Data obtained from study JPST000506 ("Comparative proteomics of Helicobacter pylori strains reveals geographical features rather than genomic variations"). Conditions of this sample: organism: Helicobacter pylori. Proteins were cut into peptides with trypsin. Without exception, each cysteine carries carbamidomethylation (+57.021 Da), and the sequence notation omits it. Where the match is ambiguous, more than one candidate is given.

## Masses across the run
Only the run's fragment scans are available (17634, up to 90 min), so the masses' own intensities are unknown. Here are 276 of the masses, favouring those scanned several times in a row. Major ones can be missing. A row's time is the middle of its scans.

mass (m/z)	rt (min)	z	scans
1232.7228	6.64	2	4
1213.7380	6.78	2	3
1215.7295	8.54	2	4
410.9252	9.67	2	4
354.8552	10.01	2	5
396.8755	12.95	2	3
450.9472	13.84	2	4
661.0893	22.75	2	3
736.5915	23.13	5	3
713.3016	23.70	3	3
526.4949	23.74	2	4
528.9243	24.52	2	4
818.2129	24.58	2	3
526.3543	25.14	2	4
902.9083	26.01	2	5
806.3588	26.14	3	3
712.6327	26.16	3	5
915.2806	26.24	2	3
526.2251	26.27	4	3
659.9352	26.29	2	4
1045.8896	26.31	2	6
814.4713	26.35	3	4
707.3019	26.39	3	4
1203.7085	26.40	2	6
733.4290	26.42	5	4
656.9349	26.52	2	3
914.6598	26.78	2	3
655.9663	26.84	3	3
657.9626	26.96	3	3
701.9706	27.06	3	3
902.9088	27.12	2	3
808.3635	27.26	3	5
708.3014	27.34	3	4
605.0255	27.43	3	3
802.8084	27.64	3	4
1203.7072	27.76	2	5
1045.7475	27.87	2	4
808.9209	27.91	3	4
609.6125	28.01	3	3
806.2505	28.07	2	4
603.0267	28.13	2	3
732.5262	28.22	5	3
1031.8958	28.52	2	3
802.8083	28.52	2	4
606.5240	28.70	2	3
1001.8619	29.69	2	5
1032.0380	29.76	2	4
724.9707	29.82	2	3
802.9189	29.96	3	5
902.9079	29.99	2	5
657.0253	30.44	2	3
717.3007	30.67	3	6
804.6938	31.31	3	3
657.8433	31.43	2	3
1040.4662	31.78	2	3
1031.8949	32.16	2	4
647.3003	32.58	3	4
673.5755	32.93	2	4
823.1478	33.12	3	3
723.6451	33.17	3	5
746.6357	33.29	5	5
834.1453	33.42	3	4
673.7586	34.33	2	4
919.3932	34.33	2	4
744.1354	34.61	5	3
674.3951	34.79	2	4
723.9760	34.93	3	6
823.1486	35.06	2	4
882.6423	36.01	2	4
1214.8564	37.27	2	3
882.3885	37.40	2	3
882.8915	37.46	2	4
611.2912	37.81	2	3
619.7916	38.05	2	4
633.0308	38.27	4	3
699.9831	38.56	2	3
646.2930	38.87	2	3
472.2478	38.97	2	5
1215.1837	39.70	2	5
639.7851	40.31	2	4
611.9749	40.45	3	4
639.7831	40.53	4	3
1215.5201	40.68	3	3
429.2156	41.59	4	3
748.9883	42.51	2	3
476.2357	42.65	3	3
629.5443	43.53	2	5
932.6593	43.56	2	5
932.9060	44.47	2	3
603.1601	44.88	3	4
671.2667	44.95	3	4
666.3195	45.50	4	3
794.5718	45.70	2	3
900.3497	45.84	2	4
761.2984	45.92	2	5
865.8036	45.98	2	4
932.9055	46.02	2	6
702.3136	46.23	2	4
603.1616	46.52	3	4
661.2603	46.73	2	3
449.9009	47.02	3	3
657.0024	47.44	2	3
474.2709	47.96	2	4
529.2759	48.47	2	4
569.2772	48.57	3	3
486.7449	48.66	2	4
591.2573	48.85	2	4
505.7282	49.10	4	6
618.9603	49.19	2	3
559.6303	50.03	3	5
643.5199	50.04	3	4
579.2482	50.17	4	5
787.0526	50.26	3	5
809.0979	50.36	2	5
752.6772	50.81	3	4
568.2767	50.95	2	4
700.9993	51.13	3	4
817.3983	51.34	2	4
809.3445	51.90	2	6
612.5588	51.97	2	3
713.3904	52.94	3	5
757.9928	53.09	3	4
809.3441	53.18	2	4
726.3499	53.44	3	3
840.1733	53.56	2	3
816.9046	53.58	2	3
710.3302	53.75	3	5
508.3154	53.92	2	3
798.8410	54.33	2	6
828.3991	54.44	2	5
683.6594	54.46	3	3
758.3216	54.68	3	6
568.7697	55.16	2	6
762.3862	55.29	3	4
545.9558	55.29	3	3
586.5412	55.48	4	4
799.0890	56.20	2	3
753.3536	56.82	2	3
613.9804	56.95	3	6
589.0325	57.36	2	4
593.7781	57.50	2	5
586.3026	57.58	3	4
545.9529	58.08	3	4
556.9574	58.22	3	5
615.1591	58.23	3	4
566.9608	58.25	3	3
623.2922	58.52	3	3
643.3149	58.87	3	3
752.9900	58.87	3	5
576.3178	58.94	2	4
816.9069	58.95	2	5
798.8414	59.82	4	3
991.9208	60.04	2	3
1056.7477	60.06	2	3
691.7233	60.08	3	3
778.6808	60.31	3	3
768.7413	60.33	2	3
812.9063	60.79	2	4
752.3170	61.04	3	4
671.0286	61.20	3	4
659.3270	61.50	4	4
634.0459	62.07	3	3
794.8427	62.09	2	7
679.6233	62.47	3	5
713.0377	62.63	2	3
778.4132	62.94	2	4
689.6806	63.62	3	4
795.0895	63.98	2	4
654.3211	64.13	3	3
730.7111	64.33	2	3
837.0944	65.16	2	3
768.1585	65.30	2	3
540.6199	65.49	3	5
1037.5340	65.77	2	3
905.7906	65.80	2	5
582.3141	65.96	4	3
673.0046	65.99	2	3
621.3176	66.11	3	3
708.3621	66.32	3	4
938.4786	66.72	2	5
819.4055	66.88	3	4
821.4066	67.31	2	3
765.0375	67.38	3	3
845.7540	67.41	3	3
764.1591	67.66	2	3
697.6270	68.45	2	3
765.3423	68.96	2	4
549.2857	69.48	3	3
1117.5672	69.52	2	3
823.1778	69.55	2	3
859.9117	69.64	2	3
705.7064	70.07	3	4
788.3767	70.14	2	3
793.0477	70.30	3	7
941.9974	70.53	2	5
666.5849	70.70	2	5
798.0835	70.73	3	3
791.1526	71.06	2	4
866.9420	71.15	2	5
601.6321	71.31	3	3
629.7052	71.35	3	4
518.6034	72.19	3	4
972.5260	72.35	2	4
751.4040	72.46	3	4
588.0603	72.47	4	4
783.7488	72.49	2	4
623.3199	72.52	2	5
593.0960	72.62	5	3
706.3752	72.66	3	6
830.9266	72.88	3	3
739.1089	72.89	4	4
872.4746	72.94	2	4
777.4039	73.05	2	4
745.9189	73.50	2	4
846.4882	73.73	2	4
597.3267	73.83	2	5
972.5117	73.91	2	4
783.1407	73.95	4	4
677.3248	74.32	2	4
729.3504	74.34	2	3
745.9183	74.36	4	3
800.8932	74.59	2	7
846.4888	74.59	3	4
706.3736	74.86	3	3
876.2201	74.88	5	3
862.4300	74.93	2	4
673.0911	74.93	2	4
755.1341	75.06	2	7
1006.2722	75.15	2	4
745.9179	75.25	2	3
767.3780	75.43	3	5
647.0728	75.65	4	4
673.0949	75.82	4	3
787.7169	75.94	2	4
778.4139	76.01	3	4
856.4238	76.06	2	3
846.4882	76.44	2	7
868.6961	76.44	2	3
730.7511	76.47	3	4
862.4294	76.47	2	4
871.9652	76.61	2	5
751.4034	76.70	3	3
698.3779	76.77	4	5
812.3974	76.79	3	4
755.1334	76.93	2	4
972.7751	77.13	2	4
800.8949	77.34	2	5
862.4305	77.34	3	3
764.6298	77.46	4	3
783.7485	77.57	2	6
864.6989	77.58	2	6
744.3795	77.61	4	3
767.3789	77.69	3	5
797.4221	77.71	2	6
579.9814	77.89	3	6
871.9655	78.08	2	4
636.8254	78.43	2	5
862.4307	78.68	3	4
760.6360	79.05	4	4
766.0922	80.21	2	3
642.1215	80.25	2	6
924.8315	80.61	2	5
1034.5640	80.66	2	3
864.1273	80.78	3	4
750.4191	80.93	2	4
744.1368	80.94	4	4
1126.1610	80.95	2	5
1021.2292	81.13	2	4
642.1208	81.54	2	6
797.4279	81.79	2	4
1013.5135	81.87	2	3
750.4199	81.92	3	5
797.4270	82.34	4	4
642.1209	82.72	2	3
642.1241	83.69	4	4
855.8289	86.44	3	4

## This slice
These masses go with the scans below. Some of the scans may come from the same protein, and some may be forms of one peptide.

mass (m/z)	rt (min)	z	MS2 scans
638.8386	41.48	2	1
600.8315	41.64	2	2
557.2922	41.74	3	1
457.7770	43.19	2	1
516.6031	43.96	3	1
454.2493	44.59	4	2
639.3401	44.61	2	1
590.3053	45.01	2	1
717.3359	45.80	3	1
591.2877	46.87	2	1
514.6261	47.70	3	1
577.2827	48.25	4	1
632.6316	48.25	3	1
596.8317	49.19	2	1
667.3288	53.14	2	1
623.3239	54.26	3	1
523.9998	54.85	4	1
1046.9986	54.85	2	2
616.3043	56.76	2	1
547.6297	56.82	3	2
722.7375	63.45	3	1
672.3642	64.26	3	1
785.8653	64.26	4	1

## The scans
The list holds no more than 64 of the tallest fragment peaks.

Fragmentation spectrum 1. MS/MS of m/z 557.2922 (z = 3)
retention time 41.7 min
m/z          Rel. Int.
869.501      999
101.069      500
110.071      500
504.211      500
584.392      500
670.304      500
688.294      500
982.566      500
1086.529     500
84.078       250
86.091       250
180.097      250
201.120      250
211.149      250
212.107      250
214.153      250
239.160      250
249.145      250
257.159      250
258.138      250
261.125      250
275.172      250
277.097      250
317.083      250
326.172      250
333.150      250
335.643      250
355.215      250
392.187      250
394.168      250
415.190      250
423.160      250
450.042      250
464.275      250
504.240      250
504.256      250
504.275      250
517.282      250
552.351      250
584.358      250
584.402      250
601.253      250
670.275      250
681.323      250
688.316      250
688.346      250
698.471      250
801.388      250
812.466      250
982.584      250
Interpretation: LM[Oxidation]ENPSLGNNPLVQK (highly likely)
Peak identities:
275.172 → y2
812.466 → y7
869.501 → y8
982.566 → y9
261.125 → b2
504.211 → b4
688.294 → b6
801.388 → b7
257.159 → y2-H2O
326.172 → b3-CH4SO
670.275 → b6-H2O

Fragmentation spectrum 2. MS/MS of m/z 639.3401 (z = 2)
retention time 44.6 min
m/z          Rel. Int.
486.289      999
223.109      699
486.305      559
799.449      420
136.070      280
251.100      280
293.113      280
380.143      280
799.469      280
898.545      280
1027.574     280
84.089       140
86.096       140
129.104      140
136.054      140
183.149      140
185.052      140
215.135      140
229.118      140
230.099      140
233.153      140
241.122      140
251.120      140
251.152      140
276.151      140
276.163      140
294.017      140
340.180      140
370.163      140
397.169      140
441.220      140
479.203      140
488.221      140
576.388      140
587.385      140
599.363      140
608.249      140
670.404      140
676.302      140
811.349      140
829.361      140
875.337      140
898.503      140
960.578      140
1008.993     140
Interpretation: SYEVEAIPLEK (almost certain)
Peak identities:
276.151 → y2
486.289 → y4
599.363 → y5
670.404 → y6
799.449 → y7
898.503 → y8
1027.574 → y9
251.100 → b2
380.143 → b3
479.203 → b4
608.249 → b5
223.109 → a2
86.096 → Imm-L/I

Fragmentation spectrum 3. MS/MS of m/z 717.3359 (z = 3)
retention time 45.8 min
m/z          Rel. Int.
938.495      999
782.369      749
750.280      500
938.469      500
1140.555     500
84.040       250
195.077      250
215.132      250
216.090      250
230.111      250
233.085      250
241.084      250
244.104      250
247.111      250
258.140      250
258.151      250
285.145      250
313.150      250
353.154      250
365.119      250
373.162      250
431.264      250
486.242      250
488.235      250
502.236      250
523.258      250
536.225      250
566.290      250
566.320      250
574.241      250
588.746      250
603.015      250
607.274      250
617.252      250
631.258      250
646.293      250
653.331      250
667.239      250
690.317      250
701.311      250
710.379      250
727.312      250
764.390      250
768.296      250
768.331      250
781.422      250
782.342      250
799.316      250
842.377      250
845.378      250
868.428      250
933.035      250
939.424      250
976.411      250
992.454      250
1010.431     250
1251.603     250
Interpretation: TNQCYTLETTGVESFGSQK (highly likely)
Peak identities:
566.290 → y5
653.331 → y6
782.369 → y7
938.469 → y9
1140.555 → y11
667.239 → b5
768.296 → b6
1010.431 → b8
258.140 → y2-NH3
1251.603 → y12-H2O
750.280 → b6-H2O

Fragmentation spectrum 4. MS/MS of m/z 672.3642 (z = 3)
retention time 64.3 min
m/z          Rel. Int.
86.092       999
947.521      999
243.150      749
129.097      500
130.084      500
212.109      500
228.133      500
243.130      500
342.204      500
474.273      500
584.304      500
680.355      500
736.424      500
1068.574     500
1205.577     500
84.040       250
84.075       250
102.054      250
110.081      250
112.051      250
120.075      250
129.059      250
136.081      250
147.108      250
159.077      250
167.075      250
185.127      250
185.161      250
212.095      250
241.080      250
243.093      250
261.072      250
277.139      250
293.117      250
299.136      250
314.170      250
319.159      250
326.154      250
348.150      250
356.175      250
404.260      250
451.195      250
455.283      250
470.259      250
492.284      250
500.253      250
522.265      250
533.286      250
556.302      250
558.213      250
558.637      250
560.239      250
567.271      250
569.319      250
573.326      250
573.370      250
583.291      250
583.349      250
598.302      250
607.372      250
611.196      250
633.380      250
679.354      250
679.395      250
Interpretation: EIVQNILEEPNYEALLK (highly likely)
Peak identities:
573.370 → y5
736.424 → y6
947.521 → y8
474.273 → y8^2
243.130 → b2
342.204 → b3
470.259 → b4
584.304 → b5
1068.574 → b9
567.271 → b5-NH3
680.355 → b6-NH3
102.054 → a1
314.170 → internal-EAL

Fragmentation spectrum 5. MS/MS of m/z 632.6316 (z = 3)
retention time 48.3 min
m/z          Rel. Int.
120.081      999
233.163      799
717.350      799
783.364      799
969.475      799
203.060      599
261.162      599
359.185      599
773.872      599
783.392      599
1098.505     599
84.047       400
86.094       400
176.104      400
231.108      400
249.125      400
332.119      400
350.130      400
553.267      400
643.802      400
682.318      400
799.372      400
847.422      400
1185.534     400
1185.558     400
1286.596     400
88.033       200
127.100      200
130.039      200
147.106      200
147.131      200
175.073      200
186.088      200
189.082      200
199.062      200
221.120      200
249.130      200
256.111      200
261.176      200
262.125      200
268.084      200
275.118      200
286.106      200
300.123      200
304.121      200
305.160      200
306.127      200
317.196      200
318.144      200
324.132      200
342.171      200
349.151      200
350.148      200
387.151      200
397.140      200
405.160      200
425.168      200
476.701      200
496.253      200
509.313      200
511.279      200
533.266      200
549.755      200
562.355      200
Interpretation: DSFLFTSESVTEGHPDK (almost certain)
Peak identities:
359.185 → y3
496.253 → y4
553.267 → y5
682.318 → y6
783.364 → y7
969.475 → y9
1098.505 → y10
549.755 → y10^2
1185.534 → y11
1286.596 → y12
643.802 → y12^2
773.872 → y14^2
847.422 → y15^2
350.130 → b3
342.171 → y3-NH3
332.119 → b3-H2O
175.073 → a2
233.163 → internal-FL-CO
249.125 → internal-FT
261.162 → internal-FL
324.132 → internal-EGH
350.148 → internal-HPD
405.160 → internal-TSES
86.094 → Imm-L/I
120.081 → Imm-F

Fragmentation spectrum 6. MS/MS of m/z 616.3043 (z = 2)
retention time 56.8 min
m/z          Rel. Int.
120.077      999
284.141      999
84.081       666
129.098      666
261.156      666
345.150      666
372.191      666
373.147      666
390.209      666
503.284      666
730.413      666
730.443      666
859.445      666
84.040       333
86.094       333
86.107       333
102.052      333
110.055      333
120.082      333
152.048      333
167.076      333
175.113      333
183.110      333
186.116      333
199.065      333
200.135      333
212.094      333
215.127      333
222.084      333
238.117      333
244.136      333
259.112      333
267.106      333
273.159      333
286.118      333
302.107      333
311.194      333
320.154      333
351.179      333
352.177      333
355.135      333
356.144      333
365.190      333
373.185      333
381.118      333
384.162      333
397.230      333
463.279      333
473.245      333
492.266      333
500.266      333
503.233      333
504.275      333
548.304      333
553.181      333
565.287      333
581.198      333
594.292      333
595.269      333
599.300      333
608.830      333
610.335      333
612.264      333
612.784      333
Interpretation: [Gln->pyro-Glu]-QNFENILENK (highly likely)
Peak identities:
261.156 → y2
503.284 → y4
730.413 → y6
859.445 → y7
373.147 → b3
372.191 → y3-H2O
355.135 → b3-H2O
345.150 → a3
84.081 → Imm-K-NH3
86.094 → Imm-L/I
120.082 → Imm-F

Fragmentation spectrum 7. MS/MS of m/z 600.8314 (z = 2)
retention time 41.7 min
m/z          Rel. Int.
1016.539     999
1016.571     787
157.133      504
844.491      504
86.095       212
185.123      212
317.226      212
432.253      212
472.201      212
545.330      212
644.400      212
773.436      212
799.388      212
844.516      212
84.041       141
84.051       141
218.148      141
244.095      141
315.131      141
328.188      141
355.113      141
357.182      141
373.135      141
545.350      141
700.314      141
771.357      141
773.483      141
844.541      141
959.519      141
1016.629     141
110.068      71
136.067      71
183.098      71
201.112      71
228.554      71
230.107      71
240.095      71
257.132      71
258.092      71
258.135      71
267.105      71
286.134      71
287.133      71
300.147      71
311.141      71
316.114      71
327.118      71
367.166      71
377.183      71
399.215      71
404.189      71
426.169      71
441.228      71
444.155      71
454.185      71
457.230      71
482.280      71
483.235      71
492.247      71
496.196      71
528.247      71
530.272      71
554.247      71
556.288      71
Interpretation: AIGN[Deamidated]AEVIDVAK (almost certain)
Peak identities:
218.148 → y2
317.226 → y3
432.253 → y4
545.330 → y5
644.400 → y6
773.436 → y7
844.491 → y8
959.519 → y9
1016.539 → y10
357.182 → b4
157.133 → a2
244.095 → internal-GN[Deamidated]A
328.188 → internal-VID
86.095 → Imm-L/I

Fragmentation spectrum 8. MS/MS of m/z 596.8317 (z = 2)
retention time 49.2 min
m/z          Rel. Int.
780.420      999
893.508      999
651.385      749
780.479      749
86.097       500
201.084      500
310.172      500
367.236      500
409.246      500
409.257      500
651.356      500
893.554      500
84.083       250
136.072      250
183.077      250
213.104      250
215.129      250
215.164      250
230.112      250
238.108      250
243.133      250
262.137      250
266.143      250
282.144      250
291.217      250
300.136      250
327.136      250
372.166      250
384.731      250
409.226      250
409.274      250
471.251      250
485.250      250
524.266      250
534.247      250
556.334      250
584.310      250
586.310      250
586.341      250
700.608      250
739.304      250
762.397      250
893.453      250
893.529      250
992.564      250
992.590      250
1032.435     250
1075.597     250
Interpretation: EAVIEEIVYK (almost certain)
Peak identities:
310.172 → y2
409.246 → y3
780.420 → y6
893.508 → y7
992.564 → y8
201.084 → b2
762.397 → y6-H2O
183.077 → b2-H2O
282.144 → b3-H2O
524.266 → b5-H2O
86.097 → Imm-L/I

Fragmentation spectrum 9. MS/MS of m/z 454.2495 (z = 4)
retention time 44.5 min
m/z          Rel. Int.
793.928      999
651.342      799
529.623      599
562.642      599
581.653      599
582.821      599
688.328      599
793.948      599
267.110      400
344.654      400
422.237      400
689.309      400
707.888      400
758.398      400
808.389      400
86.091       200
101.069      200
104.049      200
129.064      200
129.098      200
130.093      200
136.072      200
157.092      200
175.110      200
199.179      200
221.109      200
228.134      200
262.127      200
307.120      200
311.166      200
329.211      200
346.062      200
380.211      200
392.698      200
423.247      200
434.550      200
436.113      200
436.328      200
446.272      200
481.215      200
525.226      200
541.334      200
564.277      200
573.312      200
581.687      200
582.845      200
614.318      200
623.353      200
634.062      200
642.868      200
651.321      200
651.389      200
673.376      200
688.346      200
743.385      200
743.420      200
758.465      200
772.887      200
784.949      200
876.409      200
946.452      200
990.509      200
Interpretation: AGVATIHSLRPFPYER (almost certain)
Peak identities:
564.277 → y4
808.389 → y6
582.821 → y9^2
651.342 → y10^2
707.888 → y11^2
758.398 → y12^2
793.928 → y13^2
529.623 → y13^3
562.642 → y14^3
581.653 → y15^3
129.064 → b2
228.134 → b3

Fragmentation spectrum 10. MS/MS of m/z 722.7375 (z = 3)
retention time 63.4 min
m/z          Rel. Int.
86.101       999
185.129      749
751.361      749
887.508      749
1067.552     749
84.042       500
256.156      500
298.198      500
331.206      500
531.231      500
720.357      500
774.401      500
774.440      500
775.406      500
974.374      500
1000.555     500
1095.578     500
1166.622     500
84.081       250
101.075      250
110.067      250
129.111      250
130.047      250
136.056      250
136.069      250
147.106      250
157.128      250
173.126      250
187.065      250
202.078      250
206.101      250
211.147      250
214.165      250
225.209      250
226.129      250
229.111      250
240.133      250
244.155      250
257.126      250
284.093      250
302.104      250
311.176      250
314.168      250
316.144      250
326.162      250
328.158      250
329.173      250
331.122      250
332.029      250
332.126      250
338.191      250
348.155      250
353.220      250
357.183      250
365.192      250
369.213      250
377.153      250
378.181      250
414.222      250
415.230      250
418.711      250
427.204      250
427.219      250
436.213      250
Interpretation: ALAPIDGEVSNVLLSGGELSPK (about even)
Peak identities:
774.401 → y8
1000.555 → y10
185.129 → b2
353.220 → b4
1067.552 → b11
1166.622 → b12
314.168 → y3-NH3
84.081 → Imm-K-NH3
775.406 → y8 13C

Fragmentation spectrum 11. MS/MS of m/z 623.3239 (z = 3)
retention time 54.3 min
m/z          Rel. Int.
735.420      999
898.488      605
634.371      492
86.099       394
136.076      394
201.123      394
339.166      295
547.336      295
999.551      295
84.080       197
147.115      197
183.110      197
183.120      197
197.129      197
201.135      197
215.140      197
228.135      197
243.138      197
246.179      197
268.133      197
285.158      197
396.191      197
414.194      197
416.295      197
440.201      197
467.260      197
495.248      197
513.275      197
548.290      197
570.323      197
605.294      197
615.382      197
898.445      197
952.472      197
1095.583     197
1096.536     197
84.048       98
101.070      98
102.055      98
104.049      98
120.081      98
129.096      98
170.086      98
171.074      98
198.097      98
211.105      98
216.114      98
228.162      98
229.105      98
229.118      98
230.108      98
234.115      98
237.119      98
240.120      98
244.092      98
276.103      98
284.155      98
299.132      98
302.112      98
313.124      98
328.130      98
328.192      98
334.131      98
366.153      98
Interpretation: EVQGVLENTYTSMGIVK (almost certain)
Peak identities:
147.115 → y1
416.295 → y4
547.336 → y5
634.371 → y6
735.420 → y7
898.488 → y8
229.118 → b2
513.275 → b5
1095.583 → y10-H2O
1096.536 → y10-NH3
548.290 → y10-H2O^2
339.166 → b3-H2O
396.191 → b4-H2O
102.055 → a1
201.123 → a2
243.138 → internal-LE
285.158 → internal-VQG
86.099 → Imm-L/I
136.076 → Imm-Y

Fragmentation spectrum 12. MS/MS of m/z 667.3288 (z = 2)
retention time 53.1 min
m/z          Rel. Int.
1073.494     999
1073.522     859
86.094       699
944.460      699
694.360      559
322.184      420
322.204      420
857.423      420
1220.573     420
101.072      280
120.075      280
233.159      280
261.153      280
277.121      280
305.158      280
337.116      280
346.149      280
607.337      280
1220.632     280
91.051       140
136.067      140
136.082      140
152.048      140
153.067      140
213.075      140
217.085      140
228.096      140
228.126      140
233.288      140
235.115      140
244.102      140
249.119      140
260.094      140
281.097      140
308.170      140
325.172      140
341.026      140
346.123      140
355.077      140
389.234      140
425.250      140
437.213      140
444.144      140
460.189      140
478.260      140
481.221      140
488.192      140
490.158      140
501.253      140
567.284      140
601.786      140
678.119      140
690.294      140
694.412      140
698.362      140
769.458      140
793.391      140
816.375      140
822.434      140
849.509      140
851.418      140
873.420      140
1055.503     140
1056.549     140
Interpretation: IFESYSGLDFR (almost certain)
Peak identities:
322.184 → y2
437.213 → y3
607.337 → y5
694.360 → y6
857.423 → y7
944.460 → y8
1073.494 → y9
1220.573 → y10
305.158 → y2-NH3
1055.503 → y9-H2O
601.786 → y10-H2O^2
86.094 → Imm-L/I

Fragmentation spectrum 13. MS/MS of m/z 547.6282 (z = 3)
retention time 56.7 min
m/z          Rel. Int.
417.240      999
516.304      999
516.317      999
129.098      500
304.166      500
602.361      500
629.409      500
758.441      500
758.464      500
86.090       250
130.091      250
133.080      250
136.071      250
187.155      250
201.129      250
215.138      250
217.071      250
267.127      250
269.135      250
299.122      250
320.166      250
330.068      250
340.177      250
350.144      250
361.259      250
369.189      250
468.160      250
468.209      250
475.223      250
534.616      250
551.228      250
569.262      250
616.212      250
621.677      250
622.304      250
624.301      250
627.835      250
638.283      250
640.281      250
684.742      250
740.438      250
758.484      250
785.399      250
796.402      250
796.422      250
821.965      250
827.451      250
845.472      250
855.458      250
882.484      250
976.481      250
Interpretation: ELYYAGVSEIVIER (almost certain)
Peak identities:
304.166 → y2
417.240 → y3
516.317 → y4
629.409 → y5
758.441 → y6
845.472 → y7
569.262 → b4
796.402 → b7
740.438 → y6-H2O
827.451 → y7-H2O
215.138 → a2

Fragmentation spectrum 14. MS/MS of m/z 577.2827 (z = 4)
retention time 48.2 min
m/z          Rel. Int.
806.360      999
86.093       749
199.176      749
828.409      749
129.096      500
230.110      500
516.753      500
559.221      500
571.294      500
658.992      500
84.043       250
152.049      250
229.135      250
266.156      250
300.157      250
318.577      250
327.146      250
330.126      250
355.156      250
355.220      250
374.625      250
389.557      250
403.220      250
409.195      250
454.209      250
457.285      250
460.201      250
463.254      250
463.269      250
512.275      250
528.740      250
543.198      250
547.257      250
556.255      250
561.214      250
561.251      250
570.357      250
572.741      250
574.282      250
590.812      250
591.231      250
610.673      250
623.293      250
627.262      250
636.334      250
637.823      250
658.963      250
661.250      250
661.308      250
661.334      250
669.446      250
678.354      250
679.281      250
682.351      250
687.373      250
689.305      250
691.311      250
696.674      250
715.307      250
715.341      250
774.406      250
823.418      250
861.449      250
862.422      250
Interpretation: SVSQGM[Oxidation]ELALEIVQEDEEKR (about even)
Peak identities:
516.753 → y8^2
637.823 → y10^2
84.043 → Imm-E-H2O

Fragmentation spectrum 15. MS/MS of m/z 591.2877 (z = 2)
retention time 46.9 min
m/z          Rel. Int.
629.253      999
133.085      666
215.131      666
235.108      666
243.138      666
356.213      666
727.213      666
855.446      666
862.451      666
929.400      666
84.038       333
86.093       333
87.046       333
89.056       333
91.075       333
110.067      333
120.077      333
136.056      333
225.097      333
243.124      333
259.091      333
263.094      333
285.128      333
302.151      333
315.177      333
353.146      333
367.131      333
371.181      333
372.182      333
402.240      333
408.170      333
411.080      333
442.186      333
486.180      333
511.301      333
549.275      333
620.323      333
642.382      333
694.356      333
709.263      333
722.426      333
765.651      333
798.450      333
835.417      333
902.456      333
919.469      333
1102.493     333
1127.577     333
Interpretation: DFGEIAM[Oxidation]LNR (almost certain)
Peak identities:
402.240 → y3
549.275 → y4
620.323 → y5
862.451 → y7
919.469 → y8
302.151 → y5-NH3^2
798.450 → y7-CH4SO
902.456 → y8-NH3
235.108 → a2

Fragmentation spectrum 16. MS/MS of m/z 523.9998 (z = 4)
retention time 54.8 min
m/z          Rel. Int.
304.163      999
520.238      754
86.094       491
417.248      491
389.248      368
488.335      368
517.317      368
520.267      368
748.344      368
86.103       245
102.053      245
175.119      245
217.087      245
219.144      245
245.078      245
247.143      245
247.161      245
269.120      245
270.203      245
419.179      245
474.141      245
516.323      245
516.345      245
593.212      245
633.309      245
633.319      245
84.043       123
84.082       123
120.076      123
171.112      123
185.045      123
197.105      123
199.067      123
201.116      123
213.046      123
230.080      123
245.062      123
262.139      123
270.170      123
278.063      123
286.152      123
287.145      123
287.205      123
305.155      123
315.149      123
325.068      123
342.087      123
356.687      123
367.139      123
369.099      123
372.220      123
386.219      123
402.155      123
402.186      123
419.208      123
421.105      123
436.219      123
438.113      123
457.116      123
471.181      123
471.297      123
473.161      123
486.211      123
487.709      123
Interpretation: FVGLVIDEDNQDDLTDER (highly likely)
Peak identities:
175.119 → y1
520.238 → y4
633.319 → y5
748.344 → y6
247.143 → b2
304.163 → b3
417.248 → b4
516.323 → b5
487.709 → y8-NH3^2
286.152 → b3-H2O
473.161 → internal-DNQD
84.043 → Imm-E-H2O
86.094 → Imm-L/I
102.053 → Imm-E

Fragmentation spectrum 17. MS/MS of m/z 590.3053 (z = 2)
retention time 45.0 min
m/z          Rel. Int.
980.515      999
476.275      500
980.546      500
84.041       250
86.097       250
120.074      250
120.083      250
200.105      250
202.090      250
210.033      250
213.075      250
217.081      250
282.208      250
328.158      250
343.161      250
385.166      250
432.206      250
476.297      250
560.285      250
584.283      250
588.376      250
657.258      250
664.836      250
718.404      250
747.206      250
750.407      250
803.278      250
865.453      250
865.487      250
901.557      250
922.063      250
Interpretation: AQDFEILTSR (highly likely)
Peak identities:
865.487 → y7
980.515 → y8
200.105 → b2
86.097 → Imm-L/I
120.083 → Imm-F

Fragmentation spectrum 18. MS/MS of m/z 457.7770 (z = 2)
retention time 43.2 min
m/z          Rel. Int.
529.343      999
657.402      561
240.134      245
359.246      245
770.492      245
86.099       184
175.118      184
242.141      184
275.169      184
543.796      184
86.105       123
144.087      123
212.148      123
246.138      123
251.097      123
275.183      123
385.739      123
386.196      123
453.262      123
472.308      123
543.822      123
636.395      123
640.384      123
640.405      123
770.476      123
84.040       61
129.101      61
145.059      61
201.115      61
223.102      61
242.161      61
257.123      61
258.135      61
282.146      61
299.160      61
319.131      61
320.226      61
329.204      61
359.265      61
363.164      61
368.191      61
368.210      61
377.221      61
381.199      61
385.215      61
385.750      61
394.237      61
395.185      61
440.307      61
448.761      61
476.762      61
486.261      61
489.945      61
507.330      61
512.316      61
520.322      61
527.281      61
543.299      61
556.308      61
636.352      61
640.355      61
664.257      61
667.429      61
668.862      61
Interpretation: GSLQGLLAR (almost certain)
Peak identities:
175.118 → y1
359.246 → y3
529.343 → y5
657.402 → y6
329.204 → y6^2
770.492 → y7
385.750 → y7^2
145.059 → b2
386.196 → b4
556.308 → b6
512.316 → y5-NH3
640.384 → y6-NH3
240.134 → b3-H2O
368.191 → b4-H2O
448.761 → precursor-H2O^2
86.099 → Imm-L/I

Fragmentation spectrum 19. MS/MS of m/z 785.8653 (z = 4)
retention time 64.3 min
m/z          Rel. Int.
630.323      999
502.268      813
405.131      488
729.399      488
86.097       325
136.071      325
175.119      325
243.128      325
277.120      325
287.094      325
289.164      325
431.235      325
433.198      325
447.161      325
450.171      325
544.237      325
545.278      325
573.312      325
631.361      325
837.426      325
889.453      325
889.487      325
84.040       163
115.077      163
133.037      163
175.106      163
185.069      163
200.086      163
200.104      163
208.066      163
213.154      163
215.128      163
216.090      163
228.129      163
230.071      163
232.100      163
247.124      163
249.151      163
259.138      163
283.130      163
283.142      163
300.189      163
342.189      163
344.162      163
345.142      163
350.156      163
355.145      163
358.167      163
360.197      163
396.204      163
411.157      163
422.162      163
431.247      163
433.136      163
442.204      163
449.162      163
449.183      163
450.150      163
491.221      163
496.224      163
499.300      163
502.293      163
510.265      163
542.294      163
Interpretation: DNGYIDGEFVLVESEHAAM[Oxidation]SACVGAAAAGGR (highly likely)
Peak identities:
175.119 → y1
289.164 → y3
360.197 → y4
431.235 → y5
502.268 → y6
573.312 → y7
630.323 → y8
729.399 → y9
287.094 → b3
450.171 → b4
342.189 → y4-H2O
243.128 → y6-NH3^2
433.136 → b4-NH3
200.104 → internal-GAA
449.162 → internal-DGEF
86.097 → Imm-L/I

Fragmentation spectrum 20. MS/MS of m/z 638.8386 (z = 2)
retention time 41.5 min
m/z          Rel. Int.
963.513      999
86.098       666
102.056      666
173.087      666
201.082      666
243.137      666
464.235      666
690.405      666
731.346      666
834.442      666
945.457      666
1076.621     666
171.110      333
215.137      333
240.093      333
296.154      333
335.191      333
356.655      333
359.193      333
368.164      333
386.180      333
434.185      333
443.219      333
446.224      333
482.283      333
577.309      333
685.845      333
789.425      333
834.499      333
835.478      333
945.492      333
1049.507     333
Interpretation: EALEGSLLETSK (almost certain)
Peak identities:
335.191 → y3
464.235 → y4
577.309 → y5
690.405 → y6
834.442 → y8
963.513 → y9
443.219 → b4
446.224 → y4-H2O
945.492 → y9-H2O
102.056 → a1
86.098 → Imm-L/I

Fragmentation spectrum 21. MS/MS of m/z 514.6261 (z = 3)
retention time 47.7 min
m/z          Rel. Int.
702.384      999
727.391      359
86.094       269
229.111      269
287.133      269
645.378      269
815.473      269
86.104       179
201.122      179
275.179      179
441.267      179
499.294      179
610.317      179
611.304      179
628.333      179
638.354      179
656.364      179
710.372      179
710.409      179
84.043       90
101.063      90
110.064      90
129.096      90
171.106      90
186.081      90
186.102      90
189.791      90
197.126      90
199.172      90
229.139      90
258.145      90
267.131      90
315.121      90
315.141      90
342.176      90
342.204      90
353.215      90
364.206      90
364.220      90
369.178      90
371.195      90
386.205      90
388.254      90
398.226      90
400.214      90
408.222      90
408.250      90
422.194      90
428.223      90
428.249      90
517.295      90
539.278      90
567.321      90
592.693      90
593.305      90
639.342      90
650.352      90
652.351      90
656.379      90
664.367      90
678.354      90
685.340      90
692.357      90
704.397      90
Interpretation: VELVTNALGQEIQK (almost certain)
Peak identities:
388.254 → y3
517.295 → y4
702.384 → y6
815.473 → y7
342.204 → b3
441.267 → b4
656.364 → b6
727.391 → b7
258.145 → y2-NH3
499.294 → y4-H2O
628.333 → y5-NH3
685.340 → y6-NH3
638.354 → b6-H2O
639.342 → b6-NH3
710.372 → b7-NH3
201.122 → a2
287.133 → internal-TNA
371.195 → internal-QEI
386.205 → internal-VTNA
428.249 → internal-LVTN
84.043 → Imm-E-H2O
86.094 → Imm-L/I

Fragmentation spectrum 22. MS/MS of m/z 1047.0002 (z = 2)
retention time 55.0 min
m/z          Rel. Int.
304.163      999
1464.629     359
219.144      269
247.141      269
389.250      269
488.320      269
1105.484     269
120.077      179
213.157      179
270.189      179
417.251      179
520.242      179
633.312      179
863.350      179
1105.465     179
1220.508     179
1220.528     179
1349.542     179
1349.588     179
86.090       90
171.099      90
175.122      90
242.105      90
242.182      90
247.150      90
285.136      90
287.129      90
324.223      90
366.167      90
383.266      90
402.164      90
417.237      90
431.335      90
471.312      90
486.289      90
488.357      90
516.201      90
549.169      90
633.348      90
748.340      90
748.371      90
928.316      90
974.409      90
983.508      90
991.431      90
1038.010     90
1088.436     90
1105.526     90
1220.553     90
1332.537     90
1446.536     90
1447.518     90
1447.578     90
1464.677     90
The same neutral mass as scan 16, in a different charge state and at about the same time. The peaks in common include scan 16's b2, b3, b4, y1, y4, y5 and y6.
Interpretation: FVGLVIDEDNQDDLTDER (almost certain)
Peak identities:
175.122 → y1
520.242 → y4
633.312 → y5
748.340 → y6
991.431 → y8
1105.484 → y9
1220.508 → y10
1349.542 → y11
247.141 → b2
304.163 → b3
417.251 → b4
402.164 → y3-NH3
974.409 → y8-NH3
1088.436 → y9-NH3
1332.537 → y11-NH3
1446.536 → y12-H2O
1447.518 → y12-NH3
383.266 → internal-GLVI

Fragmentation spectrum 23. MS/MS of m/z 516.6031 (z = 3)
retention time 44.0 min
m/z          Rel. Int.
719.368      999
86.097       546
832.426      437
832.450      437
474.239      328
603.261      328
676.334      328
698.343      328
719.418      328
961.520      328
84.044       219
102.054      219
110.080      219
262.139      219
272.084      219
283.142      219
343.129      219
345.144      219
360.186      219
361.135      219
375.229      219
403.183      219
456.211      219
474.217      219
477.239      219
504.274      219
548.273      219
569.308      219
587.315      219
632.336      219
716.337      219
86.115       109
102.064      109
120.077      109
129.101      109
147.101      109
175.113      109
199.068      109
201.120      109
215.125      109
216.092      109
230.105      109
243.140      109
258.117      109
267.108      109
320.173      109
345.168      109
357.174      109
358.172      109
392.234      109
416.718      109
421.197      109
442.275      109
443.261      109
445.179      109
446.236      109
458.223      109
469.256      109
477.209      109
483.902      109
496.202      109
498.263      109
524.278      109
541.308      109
Interpretation: IASDSLEISQEIDK (almost certain)
Peak identities:
262.139 → y2
375.229 → y3
504.274 → y4
632.336 → y5
719.368 → y6
360.186 → y6^2
832.450 → y7
416.718 → y7^2
474.217 → b5
587.315 → b6
716.337 → b7
456.211 → b5-H2O
569.308 → b6-H2O
698.343 → b7-H2O
345.144 → internal-SQE
84.044 → Imm-E-H2O
86.097 → Imm-L/I

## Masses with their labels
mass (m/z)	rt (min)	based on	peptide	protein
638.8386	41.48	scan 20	EALEGSLLETSK	fabI
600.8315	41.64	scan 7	AIGN[Deamidated]AEVIDVAK	fldA
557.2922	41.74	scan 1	LM[Oxidation]ENPSLGNNPLVQK	a variant or close relative of Chemotaxis protein (A0A518YGP1)
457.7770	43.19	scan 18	GSLQGLLAR	tpx
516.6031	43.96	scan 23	IASDSLEISQEIDK	Chemotaxis protein (A0A518YGP1)
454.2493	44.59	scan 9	AGVATIHSLRPFPYER	2-oxoacid:ferredoxin oxidoreductase subunit alpha (A0A293SDE7)
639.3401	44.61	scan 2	SYEVEAIPLEK	a variant or close relative of HP_1488
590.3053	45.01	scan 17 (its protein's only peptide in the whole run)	AQDFEILTSR	pnp (rests on one peptide)
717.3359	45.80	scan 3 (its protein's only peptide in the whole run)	TNQCYTLETTGVESFGSQK	Uncharacterized protein (A0A3N5CIX2) (rests on one peptide)
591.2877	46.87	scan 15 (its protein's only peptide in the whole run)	DFGEIAM[Oxidation]LNR	a variant or close relative of speE (rests on one peptide)
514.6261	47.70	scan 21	VELVTNALGQEIQK	Chemotaxis protein (A0A518YGP1)
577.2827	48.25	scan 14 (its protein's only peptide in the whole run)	SVSQGM[Oxidation]ELALEIVQEDEEKR (uncertain)	DNA-binding protein (A0AB36KGN3), if the peptide is right (rests on one peptide)
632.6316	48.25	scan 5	DSFLFTSESVTEGHPDK	metK
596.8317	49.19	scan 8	EAVIEEIVYK	metK
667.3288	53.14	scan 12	IFESYSGLDFR	Chemotaxis protein (A0A518YGP1)
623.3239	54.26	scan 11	EVQGVLENTYTSMGIVK	Chemotaxis protein (A0A518YGP1)
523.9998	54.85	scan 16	FVGLVIDEDNQDDLTDER	fldA
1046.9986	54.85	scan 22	FVGLVIDEDNQDDLTDER	fldA
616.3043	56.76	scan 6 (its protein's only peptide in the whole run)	[Gln->pyro-Glu]-QNFENILENK	Flagellar M-ring protein (A0A518YFZ4) (rests on one peptide)
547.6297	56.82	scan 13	ELYYAGVSEIVIER	rpsC
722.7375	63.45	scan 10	ALAPIDGEVSNVLLSGGELSPK (uncertain)	a variant or close relative of HP_1488, if the peptide is right
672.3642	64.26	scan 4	EIVQNILEEPNYEALLK	tpx
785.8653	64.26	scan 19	DNGYIDGEFVLVESEHAAM[Oxidation]SACVGAAAAGGR	2-oxoacid:ferredoxin oxidoreductase subunit alpha (A0A293SDE7)

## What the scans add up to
- Scans 1, 11, 12, 21 and 23: 5 peptides of Chemotaxis protein (CV728_07105, A0A518YGP1) or of its close relatives.
- Scans 4 and 18: 2 peptides of Thiol peroxidase (tpx, Q9ZKE7). These scans cover residues 124-132 and 147-163 of its 166 residues.
- Scans 5 and 8: 2 peptides of S-adenosylmethionine synthase (metK, P56460). These scans cover residues 3-19 and 201-210 of its 385 residues.
- Scans 7, 16 and 22: 2 peptides of Flavodoxin (fldA, Q9ZK53). These scans cover residues 25-36 and 134-151 of its 164 residues.
- Scans 9 and 19: 2 peptides of 2-oxoacid:ferredoxin oxidoreductase subunit alpha (RGC53_05220, A0A293SDE7). These scans cover residues 51-81 and 296-311 of its 407 residues.